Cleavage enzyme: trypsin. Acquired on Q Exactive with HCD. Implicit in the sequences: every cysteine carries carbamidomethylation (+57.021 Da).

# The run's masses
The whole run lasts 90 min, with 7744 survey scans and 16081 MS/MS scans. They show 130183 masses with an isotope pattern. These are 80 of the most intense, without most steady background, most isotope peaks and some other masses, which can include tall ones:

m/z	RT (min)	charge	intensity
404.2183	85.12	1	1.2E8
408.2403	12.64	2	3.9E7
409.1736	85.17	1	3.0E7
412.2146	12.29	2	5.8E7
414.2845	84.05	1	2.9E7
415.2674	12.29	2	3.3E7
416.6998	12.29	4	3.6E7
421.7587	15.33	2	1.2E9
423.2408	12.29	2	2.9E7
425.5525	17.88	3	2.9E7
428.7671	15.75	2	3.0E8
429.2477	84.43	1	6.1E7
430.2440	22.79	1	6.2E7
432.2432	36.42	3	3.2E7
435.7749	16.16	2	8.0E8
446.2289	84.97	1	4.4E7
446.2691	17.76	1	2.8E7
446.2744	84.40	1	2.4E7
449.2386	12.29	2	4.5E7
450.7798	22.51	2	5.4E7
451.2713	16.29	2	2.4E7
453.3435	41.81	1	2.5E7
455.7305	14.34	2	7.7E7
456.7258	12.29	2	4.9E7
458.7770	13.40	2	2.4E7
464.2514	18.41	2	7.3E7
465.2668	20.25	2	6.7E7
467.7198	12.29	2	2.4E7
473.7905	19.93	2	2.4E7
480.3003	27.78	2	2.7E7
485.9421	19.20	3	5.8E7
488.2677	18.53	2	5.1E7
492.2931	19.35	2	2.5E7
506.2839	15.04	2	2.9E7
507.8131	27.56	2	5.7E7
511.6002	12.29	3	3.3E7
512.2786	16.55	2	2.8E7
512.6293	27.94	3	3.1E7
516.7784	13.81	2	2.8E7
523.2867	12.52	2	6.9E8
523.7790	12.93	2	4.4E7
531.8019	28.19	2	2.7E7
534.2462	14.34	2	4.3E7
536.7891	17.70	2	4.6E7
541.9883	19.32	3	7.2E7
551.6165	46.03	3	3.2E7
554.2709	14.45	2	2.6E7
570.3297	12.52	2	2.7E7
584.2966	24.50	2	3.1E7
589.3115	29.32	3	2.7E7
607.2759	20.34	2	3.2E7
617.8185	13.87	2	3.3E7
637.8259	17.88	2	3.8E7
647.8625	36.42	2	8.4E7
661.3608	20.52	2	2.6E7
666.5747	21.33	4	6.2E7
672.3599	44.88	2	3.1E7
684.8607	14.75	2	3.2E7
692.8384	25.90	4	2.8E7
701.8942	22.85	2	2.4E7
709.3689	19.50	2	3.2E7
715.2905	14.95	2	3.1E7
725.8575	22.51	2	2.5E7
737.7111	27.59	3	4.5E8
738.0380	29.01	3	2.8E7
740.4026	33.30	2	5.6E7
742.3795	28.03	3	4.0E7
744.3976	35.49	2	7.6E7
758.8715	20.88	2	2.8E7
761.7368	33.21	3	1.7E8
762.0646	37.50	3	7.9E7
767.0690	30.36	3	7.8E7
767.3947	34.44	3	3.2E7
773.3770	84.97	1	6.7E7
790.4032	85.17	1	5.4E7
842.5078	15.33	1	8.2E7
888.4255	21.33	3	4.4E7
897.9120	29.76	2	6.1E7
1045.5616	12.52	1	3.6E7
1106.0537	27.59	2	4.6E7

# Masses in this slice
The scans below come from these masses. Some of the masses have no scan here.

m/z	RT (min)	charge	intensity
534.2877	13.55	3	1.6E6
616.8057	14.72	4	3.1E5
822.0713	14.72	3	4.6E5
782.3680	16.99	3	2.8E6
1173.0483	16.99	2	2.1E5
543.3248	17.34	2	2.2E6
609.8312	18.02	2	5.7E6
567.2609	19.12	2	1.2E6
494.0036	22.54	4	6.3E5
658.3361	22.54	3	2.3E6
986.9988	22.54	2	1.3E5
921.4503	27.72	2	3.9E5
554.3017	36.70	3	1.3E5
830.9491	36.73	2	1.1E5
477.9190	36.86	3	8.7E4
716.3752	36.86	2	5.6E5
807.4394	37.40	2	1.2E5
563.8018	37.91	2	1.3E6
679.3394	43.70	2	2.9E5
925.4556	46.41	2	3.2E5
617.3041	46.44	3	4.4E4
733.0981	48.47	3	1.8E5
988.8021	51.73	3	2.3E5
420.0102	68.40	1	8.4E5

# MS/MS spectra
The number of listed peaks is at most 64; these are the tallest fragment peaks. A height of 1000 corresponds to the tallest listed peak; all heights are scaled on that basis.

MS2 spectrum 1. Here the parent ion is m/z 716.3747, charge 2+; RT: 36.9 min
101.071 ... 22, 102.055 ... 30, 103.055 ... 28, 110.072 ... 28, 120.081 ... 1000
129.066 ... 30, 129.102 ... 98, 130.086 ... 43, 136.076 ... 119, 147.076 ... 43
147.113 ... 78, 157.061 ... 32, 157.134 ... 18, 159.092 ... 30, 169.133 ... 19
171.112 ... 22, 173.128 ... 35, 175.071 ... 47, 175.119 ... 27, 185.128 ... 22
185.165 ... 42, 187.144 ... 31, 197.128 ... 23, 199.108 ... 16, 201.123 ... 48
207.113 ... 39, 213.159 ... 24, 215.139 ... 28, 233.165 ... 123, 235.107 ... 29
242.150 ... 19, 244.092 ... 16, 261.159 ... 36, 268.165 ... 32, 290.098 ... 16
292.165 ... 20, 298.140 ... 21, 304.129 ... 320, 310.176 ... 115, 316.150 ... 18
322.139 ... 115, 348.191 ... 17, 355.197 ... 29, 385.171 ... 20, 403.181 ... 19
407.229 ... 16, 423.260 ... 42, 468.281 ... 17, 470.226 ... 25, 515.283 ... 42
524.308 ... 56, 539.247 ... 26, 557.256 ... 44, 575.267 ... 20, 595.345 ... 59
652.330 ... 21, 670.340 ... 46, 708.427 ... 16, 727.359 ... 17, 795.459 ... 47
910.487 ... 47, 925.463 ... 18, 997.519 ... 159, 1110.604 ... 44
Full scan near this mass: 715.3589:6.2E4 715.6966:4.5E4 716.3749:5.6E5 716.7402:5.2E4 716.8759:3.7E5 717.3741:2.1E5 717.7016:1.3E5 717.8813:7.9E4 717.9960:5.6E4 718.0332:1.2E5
Fragment assignments:
120.081 → F immonium
129.102 → y1-H2O
130.086 → y1-NH3
136.076 → Y immonium
147.076 → a2
147.113 → y1
157.061 → b2-H2O
157.134 → int. IA-CO
173.128 → int. LS-CO
175.071 → b2
185.128 → int. IA
187.144 → int. TI-CO
197.128 → int. TI-H2O
201.123 → int. LS
207.113 → int. SF-CO
215.139 → int. TI
233.165 → int. FL-CO
235.107 → int. SF
261.159 → int. FL
290.098 → int. SDS
292.165 → y2-H2O
298.140 → int. LSD-H2O
304.129 → b3-H2O
310.176 → y2
316.150 → int. LSD
322.139 → b3
348.191 → int. SFL
403.181 → int. LSDS
423.260 → y3
524.308 → y4
595.345 → y5
708.427 → y6
795.459 → y7
910.487 → y8
997.519 → y9
1110.604 → y10
Candidates:
1) SSFLSDSIATIYK [99%]

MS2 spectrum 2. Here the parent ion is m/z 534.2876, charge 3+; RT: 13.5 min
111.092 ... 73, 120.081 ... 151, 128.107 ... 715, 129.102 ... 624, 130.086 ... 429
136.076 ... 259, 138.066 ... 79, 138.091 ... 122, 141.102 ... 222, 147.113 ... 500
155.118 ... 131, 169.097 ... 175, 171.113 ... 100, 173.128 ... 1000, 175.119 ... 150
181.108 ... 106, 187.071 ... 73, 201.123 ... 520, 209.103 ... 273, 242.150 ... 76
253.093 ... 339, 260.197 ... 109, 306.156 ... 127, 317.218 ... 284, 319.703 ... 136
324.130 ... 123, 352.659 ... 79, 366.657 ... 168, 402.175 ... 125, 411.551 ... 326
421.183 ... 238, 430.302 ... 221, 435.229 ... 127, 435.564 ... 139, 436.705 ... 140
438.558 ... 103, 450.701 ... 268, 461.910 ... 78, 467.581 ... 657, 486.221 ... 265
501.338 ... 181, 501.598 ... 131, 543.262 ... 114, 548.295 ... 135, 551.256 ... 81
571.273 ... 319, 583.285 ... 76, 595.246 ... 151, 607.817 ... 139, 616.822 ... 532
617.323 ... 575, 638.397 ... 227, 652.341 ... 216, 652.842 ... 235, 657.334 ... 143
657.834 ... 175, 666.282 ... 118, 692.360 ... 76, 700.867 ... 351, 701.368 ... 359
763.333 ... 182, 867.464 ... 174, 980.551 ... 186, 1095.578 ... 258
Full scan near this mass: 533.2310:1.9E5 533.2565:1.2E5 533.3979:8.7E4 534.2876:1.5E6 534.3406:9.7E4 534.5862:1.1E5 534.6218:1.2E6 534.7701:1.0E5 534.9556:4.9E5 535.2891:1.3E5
Fragment assignments:
129.102 → y1-H2O
130.086 → y1-NH3
147.113 → y1
173.128 → a2
201.123 → b2
242.150 → int. ALG
260.197 → y2
306.156 → int. PAH
317.218 → y3
319.703 → y6++
324.130 → int. AHD
421.183 → int. PAHD
430.302 → y4
435.229 → y12+++
435.564 → y12+++ isotope
467.581 → y13+++
501.338 → y5
548.295 → y10++
607.817 → y11-H2O++
616.822 → y11++
617.323 → y11++ isotope
638.397 → y6
652.341 → y12++
652.842 → y12++ isotope
692.360 → y13-NH3++
700.867 → y13++
701.368 → y13++ isotope
867.464 → y8
980.551 → y9
1095.578 → y10
Candidates:
1) VTPAHDINDHALGLK [99%]

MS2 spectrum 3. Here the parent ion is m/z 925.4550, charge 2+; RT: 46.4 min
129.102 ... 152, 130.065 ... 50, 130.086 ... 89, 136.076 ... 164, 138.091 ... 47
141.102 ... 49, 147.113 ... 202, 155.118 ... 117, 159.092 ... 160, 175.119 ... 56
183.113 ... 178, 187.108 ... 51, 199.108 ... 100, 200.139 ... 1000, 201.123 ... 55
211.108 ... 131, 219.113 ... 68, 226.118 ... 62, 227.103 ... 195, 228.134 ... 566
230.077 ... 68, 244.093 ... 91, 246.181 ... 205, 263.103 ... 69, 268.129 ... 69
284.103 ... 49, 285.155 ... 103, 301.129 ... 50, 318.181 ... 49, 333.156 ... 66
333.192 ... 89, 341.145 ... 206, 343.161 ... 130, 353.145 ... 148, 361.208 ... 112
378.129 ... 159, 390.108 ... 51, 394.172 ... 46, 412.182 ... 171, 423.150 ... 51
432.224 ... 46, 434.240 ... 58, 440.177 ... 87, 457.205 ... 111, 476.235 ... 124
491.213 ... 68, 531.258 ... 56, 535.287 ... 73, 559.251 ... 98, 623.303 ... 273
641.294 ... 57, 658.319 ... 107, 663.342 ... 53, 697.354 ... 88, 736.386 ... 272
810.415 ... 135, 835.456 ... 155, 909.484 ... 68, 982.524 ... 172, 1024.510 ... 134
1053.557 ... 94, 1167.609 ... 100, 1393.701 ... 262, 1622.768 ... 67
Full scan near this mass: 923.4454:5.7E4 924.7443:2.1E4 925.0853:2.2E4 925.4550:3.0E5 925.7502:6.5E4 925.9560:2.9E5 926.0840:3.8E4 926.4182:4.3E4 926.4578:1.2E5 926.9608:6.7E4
Fragment assignments:
129.102 → y1-H2O
130.086 → y1-NH3
147.113 → y1
199.108 → int. PE-CO
200.139 → a2
211.108 → b2-NH3
219.113 → int. AF
227.103 → int. PE
228.134 → b2
230.077 → int. GGD
244.093 → int. EN
246.181 → y2
263.103 → int. FD
268.129 → b3-NH3
285.155 → b3
318.181 → int. AFV
333.156 → int. NAF
341.145 → int. PEN
343.161 → int. LGGD
361.208 → y3
378.129 → int. FDD
412.182 → int. PENA
432.224 → int. NAFV
440.177 → b5-NH3
457.205 → b5
476.235 → y4
491.213 → int. IFDD
559.251 → int. PENAF
623.303 → y5
658.319 → int. PENAFV
697.354 → y12++
736.386 → y6
835.456 → y7
982.524 → y8
1053.557 → y9
1167.609 → y10
1393.701 → y12
1622.768 → y15
Candidates:
1) NLGGDPENAFVIFDDVK [99%]

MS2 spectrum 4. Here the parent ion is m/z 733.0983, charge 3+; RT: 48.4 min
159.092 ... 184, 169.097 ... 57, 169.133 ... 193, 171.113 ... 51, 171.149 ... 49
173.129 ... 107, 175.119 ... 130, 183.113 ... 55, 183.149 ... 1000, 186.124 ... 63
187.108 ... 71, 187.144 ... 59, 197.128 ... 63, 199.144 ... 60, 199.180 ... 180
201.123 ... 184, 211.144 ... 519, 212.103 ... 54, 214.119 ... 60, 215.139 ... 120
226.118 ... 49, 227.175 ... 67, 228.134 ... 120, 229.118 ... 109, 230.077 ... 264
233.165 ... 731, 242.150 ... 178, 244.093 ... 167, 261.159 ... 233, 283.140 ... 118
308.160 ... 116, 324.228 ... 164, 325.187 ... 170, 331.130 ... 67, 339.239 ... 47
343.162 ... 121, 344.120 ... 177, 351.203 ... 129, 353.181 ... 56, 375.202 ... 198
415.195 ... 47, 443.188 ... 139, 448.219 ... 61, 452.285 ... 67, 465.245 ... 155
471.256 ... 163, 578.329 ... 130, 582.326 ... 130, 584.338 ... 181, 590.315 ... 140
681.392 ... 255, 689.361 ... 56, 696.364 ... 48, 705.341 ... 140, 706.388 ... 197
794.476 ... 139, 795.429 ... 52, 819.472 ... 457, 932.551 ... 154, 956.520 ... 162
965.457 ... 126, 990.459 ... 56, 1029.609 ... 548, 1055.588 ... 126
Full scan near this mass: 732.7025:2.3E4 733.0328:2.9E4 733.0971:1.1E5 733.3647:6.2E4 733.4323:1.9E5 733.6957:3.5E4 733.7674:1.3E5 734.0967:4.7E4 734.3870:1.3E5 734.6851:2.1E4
Fragment assignments:
228.134 → int. GAV
233.165 → a2
244.093 → int. DGA
261.159 → b2
324.228 → int. LPI
325.187 → int. INP
339.239 → int. PIK
343.162 → int. DGAV
351.203 → y3
375.202 → b3
448.219 → y4-NH3
452.285 → int. PILQ
465.245 → y4
578.329 → y5
582.326 → int. PIKDGA
681.392 → b13-NH3++
689.361 → y6-NH3
706.388 → y6
819.472 → y7
932.551 → y8
956.520 → b9
1029.609 → y9
1055.588 → b10
Candidates:
1) FINPIKDGAVLPILQINGFK [99%]

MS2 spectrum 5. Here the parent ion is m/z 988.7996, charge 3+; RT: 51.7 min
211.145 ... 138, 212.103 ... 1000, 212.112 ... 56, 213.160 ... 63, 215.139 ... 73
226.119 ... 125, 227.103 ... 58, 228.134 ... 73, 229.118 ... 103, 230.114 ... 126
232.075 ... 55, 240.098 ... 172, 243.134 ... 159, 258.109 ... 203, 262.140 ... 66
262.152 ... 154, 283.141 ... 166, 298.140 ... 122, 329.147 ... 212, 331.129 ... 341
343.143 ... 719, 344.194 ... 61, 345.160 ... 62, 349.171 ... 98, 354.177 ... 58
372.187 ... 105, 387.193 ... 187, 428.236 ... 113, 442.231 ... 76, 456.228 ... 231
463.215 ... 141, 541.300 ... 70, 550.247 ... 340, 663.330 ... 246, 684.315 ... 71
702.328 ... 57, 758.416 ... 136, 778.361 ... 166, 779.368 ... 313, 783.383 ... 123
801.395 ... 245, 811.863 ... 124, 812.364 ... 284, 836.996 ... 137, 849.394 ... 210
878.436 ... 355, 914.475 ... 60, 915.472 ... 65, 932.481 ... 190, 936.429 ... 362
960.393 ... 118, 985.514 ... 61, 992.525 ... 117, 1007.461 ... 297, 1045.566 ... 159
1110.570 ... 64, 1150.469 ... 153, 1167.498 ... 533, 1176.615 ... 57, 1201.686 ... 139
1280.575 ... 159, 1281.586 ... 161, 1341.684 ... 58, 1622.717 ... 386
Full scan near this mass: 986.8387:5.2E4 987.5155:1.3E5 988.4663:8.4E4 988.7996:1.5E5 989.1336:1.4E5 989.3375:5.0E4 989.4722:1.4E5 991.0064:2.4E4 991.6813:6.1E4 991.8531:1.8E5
Fragment assignments:
212.103 → b3-H2O
213.160 → int. VL
228.134 → int. QV
229.118 → int. DL
230.114 → b3
232.075 → int. AC
240.098 → int. EQ-H2O
258.109 → int. EQ
262.140 → y2
283.141 → b4-H2O
329.147 → int. AEQ
343.143 → int. PNM
344.194 → a5
345.160 → int. ACL
349.171 → y3
354.177 → b5-H2O
372.187 → b5
442.231 → int. LAEQ
456.228 → int. PNMI
463.215 → y4
550.247 → y5
663.330 → y6
684.315 → b8-H2O
702.328 → b8
778.361 → y7
779.368 → y7 isotope
783.383 → b9-H2O
801.395 → b9
811.863 → y15++
812.364 → y15++ isotope
849.394 → y8
914.475 → b10
915.472 → b10 isotope
936.429 → y9
985.514 → b11
1007.461 → y10
1150.469 → y11-NH3
1167.498 → y11
1280.575 → y12
1281.586 → y12 isotope
1341.684 → b14
1622.717 → y15
Candidates:
1) AASAACLGVLAEQVPNMICASADLSNSDK picked at isotope +1 [95%]

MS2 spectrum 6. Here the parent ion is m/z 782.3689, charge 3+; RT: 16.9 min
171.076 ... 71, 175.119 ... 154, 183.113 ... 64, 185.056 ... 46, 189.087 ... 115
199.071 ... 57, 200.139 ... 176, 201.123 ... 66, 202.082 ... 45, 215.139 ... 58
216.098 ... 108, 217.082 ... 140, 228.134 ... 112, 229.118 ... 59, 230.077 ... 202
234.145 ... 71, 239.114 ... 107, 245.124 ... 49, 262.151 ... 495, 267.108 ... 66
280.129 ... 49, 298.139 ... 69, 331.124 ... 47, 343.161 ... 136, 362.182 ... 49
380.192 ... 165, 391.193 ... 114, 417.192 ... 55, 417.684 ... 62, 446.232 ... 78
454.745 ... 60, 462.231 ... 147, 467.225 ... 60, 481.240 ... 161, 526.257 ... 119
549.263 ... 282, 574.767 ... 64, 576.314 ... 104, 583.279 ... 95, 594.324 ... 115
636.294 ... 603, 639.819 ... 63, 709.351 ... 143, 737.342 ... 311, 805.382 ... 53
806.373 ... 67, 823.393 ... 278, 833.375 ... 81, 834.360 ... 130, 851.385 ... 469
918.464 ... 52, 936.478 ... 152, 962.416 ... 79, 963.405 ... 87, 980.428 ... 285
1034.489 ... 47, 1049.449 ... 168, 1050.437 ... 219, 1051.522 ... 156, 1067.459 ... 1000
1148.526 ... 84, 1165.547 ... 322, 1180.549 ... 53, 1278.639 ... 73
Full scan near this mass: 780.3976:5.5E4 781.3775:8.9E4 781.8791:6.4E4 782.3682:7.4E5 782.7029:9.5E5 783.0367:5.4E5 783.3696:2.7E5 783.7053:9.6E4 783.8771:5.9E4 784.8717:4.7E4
Fragment assignments:
171.076 → int. TS-H2O
175.119 → y1
183.113 → int. IS-H2O
189.087 → int. TS
199.071 → int. SE-H2O
200.139 → int. NL-CO
201.123 → int. IS
202.082 → int. DN-CO
215.139 → a2
216.098 → int. NT
217.082 → int. SE
228.134 → int. NL
229.118 → int. ID
230.077 → int. DN
239.114 → int. HT
245.124 → y2-NH3
262.151 → y2
267.108 → int. EH
331.124 → int. SEN
343.161 → int. IDN
362.182 → b3-H2O
380.192 → b3
391.193 → y3
417.192 → y8-H2O++
417.684 → y8-NH3++
462.231 → y4
467.225 → int. HTID
481.240 → b4
526.257 → b9++
549.263 → y5
574.767 → b10-NH3++
576.314 → b5-H2O
583.279 → b10++
594.324 → b5
636.294 → y6
639.819 → b11++
709.351 → b6
737.342 → y7
805.382 → b7-H2O
806.373 → b7-NH3
823.393 → b7
833.375 → y8-H2O
834.360 → y8-NH3
851.385 → y8
918.464 → b8-H2O
936.478 → b8
962.416 → y9-H2O
963.405 → y9-NH3
980.428 → y9
1049.449 → y10-H2O
1050.437 → y10-NH3
1067.459 → y10
1148.526 → b10-NH3
1165.547 → b10
1180.549 → y11
1278.639 → b11
Candidates:
1) LEHTIDNLDNISENTSSAESR [99%]

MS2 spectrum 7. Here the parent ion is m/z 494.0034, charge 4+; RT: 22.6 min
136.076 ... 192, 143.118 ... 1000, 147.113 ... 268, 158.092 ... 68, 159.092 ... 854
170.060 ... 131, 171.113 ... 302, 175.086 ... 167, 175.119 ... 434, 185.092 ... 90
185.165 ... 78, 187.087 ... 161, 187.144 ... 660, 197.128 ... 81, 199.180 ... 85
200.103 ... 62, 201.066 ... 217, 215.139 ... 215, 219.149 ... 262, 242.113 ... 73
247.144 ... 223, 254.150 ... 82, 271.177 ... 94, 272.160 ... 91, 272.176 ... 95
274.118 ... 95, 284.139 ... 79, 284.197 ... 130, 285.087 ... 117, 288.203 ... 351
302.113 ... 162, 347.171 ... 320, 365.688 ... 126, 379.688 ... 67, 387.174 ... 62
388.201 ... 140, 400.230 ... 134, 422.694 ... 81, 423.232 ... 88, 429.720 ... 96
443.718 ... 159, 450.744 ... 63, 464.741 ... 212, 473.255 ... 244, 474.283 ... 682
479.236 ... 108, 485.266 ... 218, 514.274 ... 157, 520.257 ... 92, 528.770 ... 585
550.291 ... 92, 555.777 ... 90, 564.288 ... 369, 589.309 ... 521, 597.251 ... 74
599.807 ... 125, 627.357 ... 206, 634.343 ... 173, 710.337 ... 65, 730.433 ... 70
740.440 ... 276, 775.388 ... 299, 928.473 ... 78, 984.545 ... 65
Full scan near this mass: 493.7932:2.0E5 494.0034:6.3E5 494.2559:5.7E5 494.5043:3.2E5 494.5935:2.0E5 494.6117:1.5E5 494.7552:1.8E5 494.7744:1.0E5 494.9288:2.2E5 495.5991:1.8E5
Fragment assignments:
143.118 → a2
158.092 → y1-NH3
159.092 → W immonium
171.113 → b2
175.119 → y1
200.103 → int. QA
271.177 → y2-NH3
274.118 → int. WD-CO
284.197 → b3
288.203 → y2
302.113 → int. WD
379.688 → y5-NH3++
388.201 → y5++
464.741 → b9++
474.283 → y3
520.257 → b10-NH3++
528.770 → b10++
555.777 → b11-NH3++
564.288 → b11++
589.309 → y4
599.807 → b12++
775.388 → y5
928.473 → b9
Candidates:
1) GLLANHHGQQAAWDWIR [99%]

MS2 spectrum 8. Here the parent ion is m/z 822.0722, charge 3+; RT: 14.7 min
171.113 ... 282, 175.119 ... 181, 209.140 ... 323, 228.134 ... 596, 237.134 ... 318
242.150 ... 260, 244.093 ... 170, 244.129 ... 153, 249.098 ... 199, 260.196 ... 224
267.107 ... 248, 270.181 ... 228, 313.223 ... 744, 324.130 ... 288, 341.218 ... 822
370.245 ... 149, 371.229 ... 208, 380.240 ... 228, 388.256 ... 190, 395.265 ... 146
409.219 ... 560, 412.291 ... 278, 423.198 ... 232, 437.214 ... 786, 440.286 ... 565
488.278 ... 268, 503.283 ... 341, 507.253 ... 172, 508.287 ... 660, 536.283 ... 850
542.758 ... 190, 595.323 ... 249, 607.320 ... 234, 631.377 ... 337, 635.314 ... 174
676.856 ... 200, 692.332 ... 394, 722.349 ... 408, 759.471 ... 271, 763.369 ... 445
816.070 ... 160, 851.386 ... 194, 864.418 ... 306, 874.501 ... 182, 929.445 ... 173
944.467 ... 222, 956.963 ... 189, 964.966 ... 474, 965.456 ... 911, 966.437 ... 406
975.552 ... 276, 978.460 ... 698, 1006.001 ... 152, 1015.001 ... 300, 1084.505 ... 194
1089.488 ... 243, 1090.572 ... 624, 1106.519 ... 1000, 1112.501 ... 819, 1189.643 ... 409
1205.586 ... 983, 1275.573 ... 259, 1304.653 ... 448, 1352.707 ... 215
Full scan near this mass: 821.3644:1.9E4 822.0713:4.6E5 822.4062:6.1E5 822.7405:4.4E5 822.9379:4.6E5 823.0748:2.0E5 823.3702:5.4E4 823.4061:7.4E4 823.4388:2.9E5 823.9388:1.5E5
Fragment assignments:
171.113 → b2
244.093 → int. EGG
260.196 → y2
324.130 → int. GQ(deam)H
370.245 → y3-H2O
371.229 → y3-NH3
380.240 → y6++
388.256 → y3
409.219 → a4
423.198 → int. GQ(deam)HV
437.214 → b4
488.278 → y8++
503.283 → y4
508.287 → a5
536.283 → b5
595.323 → y10++
607.320 → b6
631.377 → y5
676.856 → y11++
722.349 → b7
759.471 → y6
816.070 → prec-H2O+++
851.386 → b8
874.501 → y7
929.445 → y16++
964.966 → y17++
975.552 → y8
1084.505 → a11
1090.572 → y9
1112.501 → b11
1189.643 → y10
1275.573 → b12
1352.707 → y11
Candidates:
1) LGQ(deam)HVADEGGFYVDTDKKDQIK [95%]

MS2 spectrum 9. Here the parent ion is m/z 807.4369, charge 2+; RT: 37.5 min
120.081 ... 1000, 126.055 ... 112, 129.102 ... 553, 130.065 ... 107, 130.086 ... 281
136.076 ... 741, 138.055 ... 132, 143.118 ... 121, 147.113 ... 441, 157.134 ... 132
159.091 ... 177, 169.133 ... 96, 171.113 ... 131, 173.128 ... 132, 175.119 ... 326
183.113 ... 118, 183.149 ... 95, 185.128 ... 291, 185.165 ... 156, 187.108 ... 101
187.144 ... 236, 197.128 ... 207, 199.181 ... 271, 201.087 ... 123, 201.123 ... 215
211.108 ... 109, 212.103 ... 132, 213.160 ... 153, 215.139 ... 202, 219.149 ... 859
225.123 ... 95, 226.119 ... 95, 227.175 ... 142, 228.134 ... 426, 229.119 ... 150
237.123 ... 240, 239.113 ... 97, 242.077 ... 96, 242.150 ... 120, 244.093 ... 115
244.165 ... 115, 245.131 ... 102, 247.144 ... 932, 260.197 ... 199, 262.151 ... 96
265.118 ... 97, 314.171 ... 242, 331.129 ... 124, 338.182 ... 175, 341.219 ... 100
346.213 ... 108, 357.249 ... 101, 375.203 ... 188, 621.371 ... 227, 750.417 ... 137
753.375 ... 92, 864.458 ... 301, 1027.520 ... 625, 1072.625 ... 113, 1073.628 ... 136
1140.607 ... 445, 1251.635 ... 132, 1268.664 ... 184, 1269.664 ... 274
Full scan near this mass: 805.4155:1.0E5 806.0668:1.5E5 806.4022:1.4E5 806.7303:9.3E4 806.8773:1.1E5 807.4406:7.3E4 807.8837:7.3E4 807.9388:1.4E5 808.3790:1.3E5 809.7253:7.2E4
Fragment assignments:
120.081 → F immonium
136.076 → Y immonium
143.118 → int. GL-CO
171.113 → int. GL
175.119 → y1
199.181 → int. LI-CO
219.149 → a2
227.175 → int. LI
228.134 → int. VQ
242.150 → int. QL
244.093 → int. NE
247.144 → b2
338.182 → y2
341.219 → int. VQL
346.213 → b3
375.203 → int. FVQ
621.371 → y5
750.417 → b6
864.458 → b7
1027.520 → y8
1140.607 → y9
1251.635 → y10-NH3
1268.664 → y10
1269.664 → y10 isotope
Candidates:
1) VFVQLYNEGLIYR [99%]

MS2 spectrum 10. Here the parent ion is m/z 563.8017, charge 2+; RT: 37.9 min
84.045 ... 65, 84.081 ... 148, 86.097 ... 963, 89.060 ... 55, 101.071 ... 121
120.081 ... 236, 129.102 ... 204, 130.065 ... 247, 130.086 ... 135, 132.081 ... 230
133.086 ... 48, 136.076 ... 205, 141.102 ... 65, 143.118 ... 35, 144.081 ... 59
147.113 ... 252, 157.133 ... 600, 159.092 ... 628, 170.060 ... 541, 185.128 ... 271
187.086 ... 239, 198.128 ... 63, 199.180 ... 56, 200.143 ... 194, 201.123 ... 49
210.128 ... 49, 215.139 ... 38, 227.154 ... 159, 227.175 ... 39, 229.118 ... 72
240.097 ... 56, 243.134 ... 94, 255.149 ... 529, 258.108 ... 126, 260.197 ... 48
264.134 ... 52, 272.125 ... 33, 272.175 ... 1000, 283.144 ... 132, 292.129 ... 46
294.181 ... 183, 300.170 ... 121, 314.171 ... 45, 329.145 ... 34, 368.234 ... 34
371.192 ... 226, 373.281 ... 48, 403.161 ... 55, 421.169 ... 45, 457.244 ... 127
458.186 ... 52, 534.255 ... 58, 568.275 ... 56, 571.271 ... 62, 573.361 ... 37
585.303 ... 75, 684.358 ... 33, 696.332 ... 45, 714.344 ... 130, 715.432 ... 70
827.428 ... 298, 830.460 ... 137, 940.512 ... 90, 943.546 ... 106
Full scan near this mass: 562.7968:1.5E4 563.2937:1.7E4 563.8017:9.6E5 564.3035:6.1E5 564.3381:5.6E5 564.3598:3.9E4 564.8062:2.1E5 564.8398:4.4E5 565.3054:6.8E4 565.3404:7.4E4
Fragment assignments:
84.045 → E-H2O immonium
84.081 → K-NH3 immonium
86.097 → L/I immonium
101.071 → Q immonium
120.081 → F immonium
129.102 → y1-H2O
130.086 → y1-NH3
136.076 → Y immonium
147.113 → y1
159.092 → W immonium
199.180 → int. II-CO
215.139 → int. IE-CO
227.175 → int. II
240.097 → int. EQ-H2O
243.134 → int. IE
258.108 → int. EQ
264.134 → int. QY-CO
272.175 → a2
292.129 → int. QY
294.181 → y2
300.170 → b2
371.192 → int. IEQ
403.161 → int. EQY-H2O
421.169 → int. EQY
457.244 → y3
534.255 → int. IEQY
568.275 → y4-NH3
585.303 → y4
696.332 → y5-H2O
714.344 → y5
827.428 → y6
940.512 → y7
Candidates:
1) WIIEQYFK [99%]

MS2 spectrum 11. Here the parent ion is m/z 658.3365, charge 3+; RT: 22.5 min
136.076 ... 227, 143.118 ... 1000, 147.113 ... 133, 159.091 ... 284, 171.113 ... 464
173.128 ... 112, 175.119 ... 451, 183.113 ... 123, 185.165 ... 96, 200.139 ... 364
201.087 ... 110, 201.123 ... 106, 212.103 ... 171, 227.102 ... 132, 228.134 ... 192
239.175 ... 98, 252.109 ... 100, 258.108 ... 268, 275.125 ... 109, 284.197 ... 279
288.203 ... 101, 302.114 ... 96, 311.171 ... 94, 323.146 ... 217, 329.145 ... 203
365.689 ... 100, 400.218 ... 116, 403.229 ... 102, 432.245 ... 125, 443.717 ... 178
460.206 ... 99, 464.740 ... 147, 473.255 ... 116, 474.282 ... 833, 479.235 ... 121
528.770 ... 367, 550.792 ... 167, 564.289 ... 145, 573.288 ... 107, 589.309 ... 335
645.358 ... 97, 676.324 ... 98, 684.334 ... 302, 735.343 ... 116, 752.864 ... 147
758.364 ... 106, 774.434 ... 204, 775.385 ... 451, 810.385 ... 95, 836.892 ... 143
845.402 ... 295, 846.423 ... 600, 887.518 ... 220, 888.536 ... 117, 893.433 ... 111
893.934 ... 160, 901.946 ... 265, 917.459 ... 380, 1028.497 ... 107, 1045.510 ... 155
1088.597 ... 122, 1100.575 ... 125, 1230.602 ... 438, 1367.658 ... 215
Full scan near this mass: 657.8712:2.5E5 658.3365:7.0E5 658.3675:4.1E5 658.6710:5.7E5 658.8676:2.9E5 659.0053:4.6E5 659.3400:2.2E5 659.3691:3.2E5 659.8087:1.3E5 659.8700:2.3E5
The same neutral mass as scan 7, in a different charge state and at about the same time. Shared peaks include that scan's b9++, b10++, b11++, y1, y2, y3, y4 and y5.
Fragment assignments:
143.118 → a2
159.091 → W immonium
171.113 → b2
175.119 → y1
252.109 → int. NH
275.125 → int. HH
284.197 → b3
288.203 → y2
302.114 → int. WD
323.146 → int. ANH
460.206 → int. ANHH
464.740 → b9++
474.282 → y3
528.770 → b10++
564.289 → b11++
589.309 → y4
684.334 → y11++
752.864 → y12++
758.364 → y5-NH3
775.385 → y5
836.892 → y14-NH3++
845.402 → y14++
846.423 → y6
893.433 → y15-NH3++
893.934 → y15-NH3++ isotope
901.946 → y15++
917.459 → y7
1028.497 → y8-NH3
1230.602 → y10
1367.658 → y11
Candidates:
1) GLLANHHGQQAAWDWIR [99%]

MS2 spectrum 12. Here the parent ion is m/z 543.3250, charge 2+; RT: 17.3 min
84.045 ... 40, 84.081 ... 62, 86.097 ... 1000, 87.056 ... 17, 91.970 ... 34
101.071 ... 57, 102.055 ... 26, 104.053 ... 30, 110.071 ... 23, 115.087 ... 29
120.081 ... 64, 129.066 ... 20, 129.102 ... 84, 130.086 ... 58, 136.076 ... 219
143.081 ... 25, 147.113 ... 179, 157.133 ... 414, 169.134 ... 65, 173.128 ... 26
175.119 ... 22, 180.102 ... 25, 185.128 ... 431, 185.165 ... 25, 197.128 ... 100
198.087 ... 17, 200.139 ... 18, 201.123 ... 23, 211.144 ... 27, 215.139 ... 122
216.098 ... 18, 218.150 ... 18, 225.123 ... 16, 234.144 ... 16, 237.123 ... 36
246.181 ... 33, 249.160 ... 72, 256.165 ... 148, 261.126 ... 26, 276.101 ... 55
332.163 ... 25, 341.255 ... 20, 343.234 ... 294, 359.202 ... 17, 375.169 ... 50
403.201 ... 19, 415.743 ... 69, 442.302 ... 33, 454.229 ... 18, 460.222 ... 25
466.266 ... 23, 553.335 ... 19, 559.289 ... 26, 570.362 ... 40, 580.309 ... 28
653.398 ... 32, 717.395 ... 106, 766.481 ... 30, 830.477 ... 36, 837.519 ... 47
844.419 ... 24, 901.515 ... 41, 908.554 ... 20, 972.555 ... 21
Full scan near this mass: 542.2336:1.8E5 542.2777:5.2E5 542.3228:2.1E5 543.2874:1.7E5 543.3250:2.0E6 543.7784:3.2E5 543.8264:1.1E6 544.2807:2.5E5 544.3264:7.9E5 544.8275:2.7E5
Fragment assignments:
84.045 → Q-NH3 immonium
84.081 → K-NH3 immonium
86.097 → L/I immonium
101.071 → Q immonium
104.053 → M immonium
115.087 → int. AA-CO
129.102 → y1-H2O
130.086 → y1-NH3
143.081 → int. AA
147.113 → y1
157.133 → a2
169.134 → int. VP-CO
185.128 → b2
197.128 → int. VP
246.181 → y2
256.165 → b3
261.126 → int. LM(ox)
276.101 → int. M(ox)Q
332.163 → int. ALM(ox)
343.234 → y3
359.202 → y6++
375.169 → int. M(ox)QV
403.201 → int. AALM(ox)
415.743 → y7++
442.302 → y4
460.222 → int. ALM(ox)Q
553.335 → y5-NH3
570.362 → y5
653.398 → y6-CH4SO
717.395 → y6
766.481 → y7-CH4SO
830.477 → y7
837.519 → y8-CH4SO
901.515 → y8
908.554 → y9-CH4SO
972.555 → y9
Candidates:
1) IAALM(ox)QVPVK [50%]
2) LAALM(ox)QVPVK [50%]

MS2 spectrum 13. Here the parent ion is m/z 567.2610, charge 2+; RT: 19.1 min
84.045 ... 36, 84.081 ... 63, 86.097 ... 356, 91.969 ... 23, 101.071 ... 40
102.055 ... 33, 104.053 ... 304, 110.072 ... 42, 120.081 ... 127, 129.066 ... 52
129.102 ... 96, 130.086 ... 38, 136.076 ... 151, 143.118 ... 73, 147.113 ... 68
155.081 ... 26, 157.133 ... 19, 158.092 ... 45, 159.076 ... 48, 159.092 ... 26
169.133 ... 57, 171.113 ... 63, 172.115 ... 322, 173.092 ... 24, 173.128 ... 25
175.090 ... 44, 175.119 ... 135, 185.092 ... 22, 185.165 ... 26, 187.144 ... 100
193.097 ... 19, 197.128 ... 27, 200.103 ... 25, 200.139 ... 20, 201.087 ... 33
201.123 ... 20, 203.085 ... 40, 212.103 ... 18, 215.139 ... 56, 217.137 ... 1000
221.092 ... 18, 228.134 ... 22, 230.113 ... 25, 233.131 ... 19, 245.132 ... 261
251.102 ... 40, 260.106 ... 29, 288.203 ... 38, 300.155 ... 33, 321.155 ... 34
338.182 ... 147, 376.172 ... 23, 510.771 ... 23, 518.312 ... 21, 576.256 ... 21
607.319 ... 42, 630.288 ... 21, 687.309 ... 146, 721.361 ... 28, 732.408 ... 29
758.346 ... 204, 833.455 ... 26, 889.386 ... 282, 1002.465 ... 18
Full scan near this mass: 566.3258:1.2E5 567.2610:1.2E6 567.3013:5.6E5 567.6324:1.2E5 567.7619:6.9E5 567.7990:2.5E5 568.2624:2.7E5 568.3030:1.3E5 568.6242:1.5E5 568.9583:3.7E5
Fragment assignments:
84.045 → E-H2O immonium
86.097 → L/I immonium
101.071 → int. AG-CO
102.055 → E immonium
104.053 → M immonium
129.066 → int. AG
136.076 → Y immonium
158.092 → y1-NH3
175.090 → int. MA-CO
175.119 → y1
193.097 → int. GY-CO
203.085 → int. MA
217.137 → a2
221.092 → int. GY
245.132 → b2
260.106 → int. MAG
321.155 → y2-NH3
338.182 → y2
376.172 → b3
630.288 → y4
687.309 → y5
758.346 → y6
889.386 → y7
1002.465 → y8
Candidates:
1) MIMAGYEYR [99%]

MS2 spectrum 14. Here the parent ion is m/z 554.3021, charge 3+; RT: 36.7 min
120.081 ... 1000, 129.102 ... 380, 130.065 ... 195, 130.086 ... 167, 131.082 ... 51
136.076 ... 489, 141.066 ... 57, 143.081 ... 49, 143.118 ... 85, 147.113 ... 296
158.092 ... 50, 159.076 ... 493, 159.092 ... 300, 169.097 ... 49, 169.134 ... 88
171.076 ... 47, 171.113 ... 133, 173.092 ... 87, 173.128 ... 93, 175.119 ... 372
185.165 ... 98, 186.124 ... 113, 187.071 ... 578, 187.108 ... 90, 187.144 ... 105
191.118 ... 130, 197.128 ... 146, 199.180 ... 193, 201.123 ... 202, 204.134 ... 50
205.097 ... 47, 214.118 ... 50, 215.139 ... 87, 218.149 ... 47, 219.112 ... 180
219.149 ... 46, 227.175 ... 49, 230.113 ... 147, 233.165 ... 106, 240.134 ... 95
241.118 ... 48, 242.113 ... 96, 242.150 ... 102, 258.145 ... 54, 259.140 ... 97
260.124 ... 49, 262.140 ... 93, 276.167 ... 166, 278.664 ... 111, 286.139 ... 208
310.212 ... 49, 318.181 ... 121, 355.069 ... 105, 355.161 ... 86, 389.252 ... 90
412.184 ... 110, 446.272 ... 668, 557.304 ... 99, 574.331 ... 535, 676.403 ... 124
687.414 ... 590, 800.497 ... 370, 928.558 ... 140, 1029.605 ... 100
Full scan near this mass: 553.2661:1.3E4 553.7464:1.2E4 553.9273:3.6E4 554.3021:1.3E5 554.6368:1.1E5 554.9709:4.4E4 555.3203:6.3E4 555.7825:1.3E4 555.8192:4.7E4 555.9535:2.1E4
Fragment assignments:
143.118 → int. AV-CO
158.092 → y1-NH3
159.076 → a2
169.097 → int. VS-H2O
171.113 → int. AV
173.092 → int. AT
175.119 → y1
186.124 → y3-H2O++
187.071 → b2
187.108 → int. VS
187.144 → int. IT-CO
197.128 → int. IT-H2O
199.180 → int. IL-CO
215.139 → int. IT
227.175 → int. IL
230.113 → int. TQ
242.113 → int. SAT-H2O
242.150 → int. QI
258.145 → a3
259.140 → y2-NH3
260.124 → int. SAT
276.167 → y2
278.664 → y5-H2O++
286.139 → b3
355.161 → b4-H2O
389.252 → y3
446.272 → y4
557.304 → y5-NH3
574.331 → y5
687.414 → y6
800.497 → y7
928.558 → y8
1029.605 → y9
Candidates:
1) DAVSATSTQILQGITR [99%]

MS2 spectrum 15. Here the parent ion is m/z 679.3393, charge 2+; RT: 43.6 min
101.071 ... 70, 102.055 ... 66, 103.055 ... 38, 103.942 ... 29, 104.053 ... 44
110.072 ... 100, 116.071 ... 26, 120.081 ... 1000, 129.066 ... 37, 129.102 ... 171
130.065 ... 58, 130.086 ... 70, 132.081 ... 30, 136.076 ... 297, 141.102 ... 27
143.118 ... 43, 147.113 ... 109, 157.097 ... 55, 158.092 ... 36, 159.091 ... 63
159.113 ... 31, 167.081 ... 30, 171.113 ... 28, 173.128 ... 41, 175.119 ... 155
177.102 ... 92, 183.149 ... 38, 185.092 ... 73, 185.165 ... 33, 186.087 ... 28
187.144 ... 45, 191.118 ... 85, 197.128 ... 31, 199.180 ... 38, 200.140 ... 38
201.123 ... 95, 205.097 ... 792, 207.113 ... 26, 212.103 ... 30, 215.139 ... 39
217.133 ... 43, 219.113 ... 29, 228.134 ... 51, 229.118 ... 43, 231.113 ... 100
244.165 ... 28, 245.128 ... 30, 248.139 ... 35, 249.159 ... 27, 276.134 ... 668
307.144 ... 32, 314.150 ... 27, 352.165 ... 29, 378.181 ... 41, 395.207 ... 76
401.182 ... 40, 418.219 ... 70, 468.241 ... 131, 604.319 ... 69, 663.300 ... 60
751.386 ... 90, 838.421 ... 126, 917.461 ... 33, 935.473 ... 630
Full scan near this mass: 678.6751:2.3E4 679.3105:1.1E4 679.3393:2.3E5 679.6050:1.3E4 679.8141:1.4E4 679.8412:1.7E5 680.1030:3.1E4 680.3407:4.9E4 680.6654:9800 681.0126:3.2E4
Fragment assignments:
101.071 → int. GA-CO
120.081 → F immonium
129.066 → int. GA
129.102 → int. VG-CO
157.097 → int. VG
158.092 → y1-NH3
159.091 → W immonium
167.081 → int. PS-H2O
175.119 → y1
177.102 → a2
185.092 → int. PS
191.118 → int. AF-CO
205.097 → b2
217.133 → int. FP-CO
219.113 → int. AF
245.128 → int. FP
248.139 → a3
276.134 → b3
418.219 → y3
468.241 → y8++
604.319 → y5
751.386 → y6
838.421 → y7
917.461 → y8-H2O
935.473 → y8
Candidates:
1) FGAFPSFSVGWR [99%]

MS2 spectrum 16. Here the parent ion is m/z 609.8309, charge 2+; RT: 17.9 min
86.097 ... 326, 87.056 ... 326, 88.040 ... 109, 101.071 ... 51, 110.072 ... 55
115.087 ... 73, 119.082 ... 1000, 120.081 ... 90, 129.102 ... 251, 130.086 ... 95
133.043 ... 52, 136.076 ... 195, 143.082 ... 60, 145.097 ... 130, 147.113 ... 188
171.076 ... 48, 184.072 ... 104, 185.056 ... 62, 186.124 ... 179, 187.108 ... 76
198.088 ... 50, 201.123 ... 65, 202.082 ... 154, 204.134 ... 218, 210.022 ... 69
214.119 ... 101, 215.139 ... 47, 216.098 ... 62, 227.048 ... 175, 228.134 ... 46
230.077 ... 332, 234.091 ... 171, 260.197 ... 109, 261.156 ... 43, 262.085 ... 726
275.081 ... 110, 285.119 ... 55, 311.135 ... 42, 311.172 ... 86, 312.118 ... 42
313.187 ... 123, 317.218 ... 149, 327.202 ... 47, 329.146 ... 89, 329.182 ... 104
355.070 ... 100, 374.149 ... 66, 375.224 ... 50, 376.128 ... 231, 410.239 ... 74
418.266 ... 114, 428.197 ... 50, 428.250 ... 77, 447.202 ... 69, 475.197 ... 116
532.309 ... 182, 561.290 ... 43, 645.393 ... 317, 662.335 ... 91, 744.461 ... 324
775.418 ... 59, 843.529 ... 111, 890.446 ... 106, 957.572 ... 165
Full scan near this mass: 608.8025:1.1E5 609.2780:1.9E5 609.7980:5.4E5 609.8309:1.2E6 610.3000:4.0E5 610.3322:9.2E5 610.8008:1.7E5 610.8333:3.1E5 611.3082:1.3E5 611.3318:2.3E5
Fragment assignments:
86.097 → L/I immonium
87.056 → N immonium
129.102 → y1-H2O
130.086 → y1-NH3
133.043 → C(cam) immonium
147.113 → y1
186.124 → y2-H2O
187.108 → y2-NH3
204.134 → y2
234.091 → a2
262.085 → b2
311.172 → int. INT-H2O
313.187 → int. NVV
317.218 → y3
327.202 → int. VIN
329.182 → int. INT
374.149 → int. CNV
376.128 → b3
418.266 → y4
428.250 → int. VINT
447.202 → a4
475.197 → b4
532.309 → y5
645.393 → y6
744.461 → y7
843.529 → y8
957.572 → y9
Candidates:
1) TCNVVINTLGK [99%]

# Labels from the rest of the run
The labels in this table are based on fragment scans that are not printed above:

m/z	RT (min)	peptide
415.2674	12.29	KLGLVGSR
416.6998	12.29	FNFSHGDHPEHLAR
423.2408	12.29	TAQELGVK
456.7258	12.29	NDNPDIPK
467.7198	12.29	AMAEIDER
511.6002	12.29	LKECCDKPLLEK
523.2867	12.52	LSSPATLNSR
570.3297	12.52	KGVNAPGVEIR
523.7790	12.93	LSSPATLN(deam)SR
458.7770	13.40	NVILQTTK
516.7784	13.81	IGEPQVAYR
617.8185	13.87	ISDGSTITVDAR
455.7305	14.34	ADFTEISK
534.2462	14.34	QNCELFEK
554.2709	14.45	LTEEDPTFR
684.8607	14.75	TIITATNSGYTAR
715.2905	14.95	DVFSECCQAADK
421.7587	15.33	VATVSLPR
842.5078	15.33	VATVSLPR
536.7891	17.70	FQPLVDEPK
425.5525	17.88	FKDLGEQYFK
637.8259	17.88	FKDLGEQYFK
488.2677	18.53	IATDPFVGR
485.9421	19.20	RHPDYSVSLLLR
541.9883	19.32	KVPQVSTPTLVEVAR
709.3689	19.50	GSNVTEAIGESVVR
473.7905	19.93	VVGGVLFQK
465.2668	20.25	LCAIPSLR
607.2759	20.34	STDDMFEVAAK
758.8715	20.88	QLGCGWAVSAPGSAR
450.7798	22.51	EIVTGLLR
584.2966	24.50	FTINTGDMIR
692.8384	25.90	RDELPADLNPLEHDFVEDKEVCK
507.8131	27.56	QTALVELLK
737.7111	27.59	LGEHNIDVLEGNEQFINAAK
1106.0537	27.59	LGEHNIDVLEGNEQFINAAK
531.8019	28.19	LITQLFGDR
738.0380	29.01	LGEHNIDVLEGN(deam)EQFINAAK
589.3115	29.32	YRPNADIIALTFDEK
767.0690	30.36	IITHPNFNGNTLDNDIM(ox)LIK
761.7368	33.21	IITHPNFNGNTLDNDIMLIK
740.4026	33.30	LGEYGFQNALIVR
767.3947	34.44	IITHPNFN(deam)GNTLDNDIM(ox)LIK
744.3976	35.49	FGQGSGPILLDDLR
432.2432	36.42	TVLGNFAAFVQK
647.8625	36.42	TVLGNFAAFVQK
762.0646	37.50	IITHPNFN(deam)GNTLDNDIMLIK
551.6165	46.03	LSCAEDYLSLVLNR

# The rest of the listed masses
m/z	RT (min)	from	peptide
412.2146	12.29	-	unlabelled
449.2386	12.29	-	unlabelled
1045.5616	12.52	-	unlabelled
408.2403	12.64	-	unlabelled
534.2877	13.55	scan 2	VTPAHDINDHALGLK
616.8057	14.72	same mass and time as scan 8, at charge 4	LGQ(deam)HVADEGGFYVDTDKKDQIK
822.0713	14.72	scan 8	LGQ(deam)HVADEGGFYVDTDKKDQIK
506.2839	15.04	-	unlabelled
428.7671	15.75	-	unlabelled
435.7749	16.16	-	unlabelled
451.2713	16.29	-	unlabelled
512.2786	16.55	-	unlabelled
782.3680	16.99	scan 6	LEHTIDNLDNISENTSSAESR
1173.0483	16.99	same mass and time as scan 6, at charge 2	LEHTIDNLDNISENTSSAESR
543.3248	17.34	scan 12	IAALM(ox)QVPVK (I or L uncertain)
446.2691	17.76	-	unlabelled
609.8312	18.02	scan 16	TCNVVINTLGK
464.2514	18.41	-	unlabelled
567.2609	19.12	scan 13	MIMAGYEYR
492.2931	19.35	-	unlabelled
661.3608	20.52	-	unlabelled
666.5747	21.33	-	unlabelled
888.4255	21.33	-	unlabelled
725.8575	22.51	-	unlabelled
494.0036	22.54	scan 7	GLLANHHGQQAAWDWIR
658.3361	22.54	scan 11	GLLANHHGQQAAWDWIR
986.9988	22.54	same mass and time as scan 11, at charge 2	GLLANHHGQQAAWDWIR
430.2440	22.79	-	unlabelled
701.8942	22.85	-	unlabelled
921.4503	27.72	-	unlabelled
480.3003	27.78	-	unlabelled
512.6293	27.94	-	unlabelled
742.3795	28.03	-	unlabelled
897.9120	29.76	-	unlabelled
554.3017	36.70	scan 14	DAVSATSTQILQGITR
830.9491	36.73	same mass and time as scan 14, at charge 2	DAVSATSTQILQGITR
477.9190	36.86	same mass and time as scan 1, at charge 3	SSFLSDSIATIYK
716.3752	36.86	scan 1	SSFLSDSIATIYK
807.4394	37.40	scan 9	VFVQLYNEGLIYR
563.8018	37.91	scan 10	WIIEQYFK
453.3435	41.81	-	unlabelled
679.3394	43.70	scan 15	FGAFPSFSVGWR
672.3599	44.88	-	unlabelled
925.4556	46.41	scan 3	NLGGDPENAFVIFDDVK
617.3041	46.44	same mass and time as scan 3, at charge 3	NLGGDPENAFVIFDDVK
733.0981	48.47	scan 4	FINPIKDGAVLPILQINGFK
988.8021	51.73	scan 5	AASAACLGVLAEQVPNMICASADLSNSDK picked at isotope +1
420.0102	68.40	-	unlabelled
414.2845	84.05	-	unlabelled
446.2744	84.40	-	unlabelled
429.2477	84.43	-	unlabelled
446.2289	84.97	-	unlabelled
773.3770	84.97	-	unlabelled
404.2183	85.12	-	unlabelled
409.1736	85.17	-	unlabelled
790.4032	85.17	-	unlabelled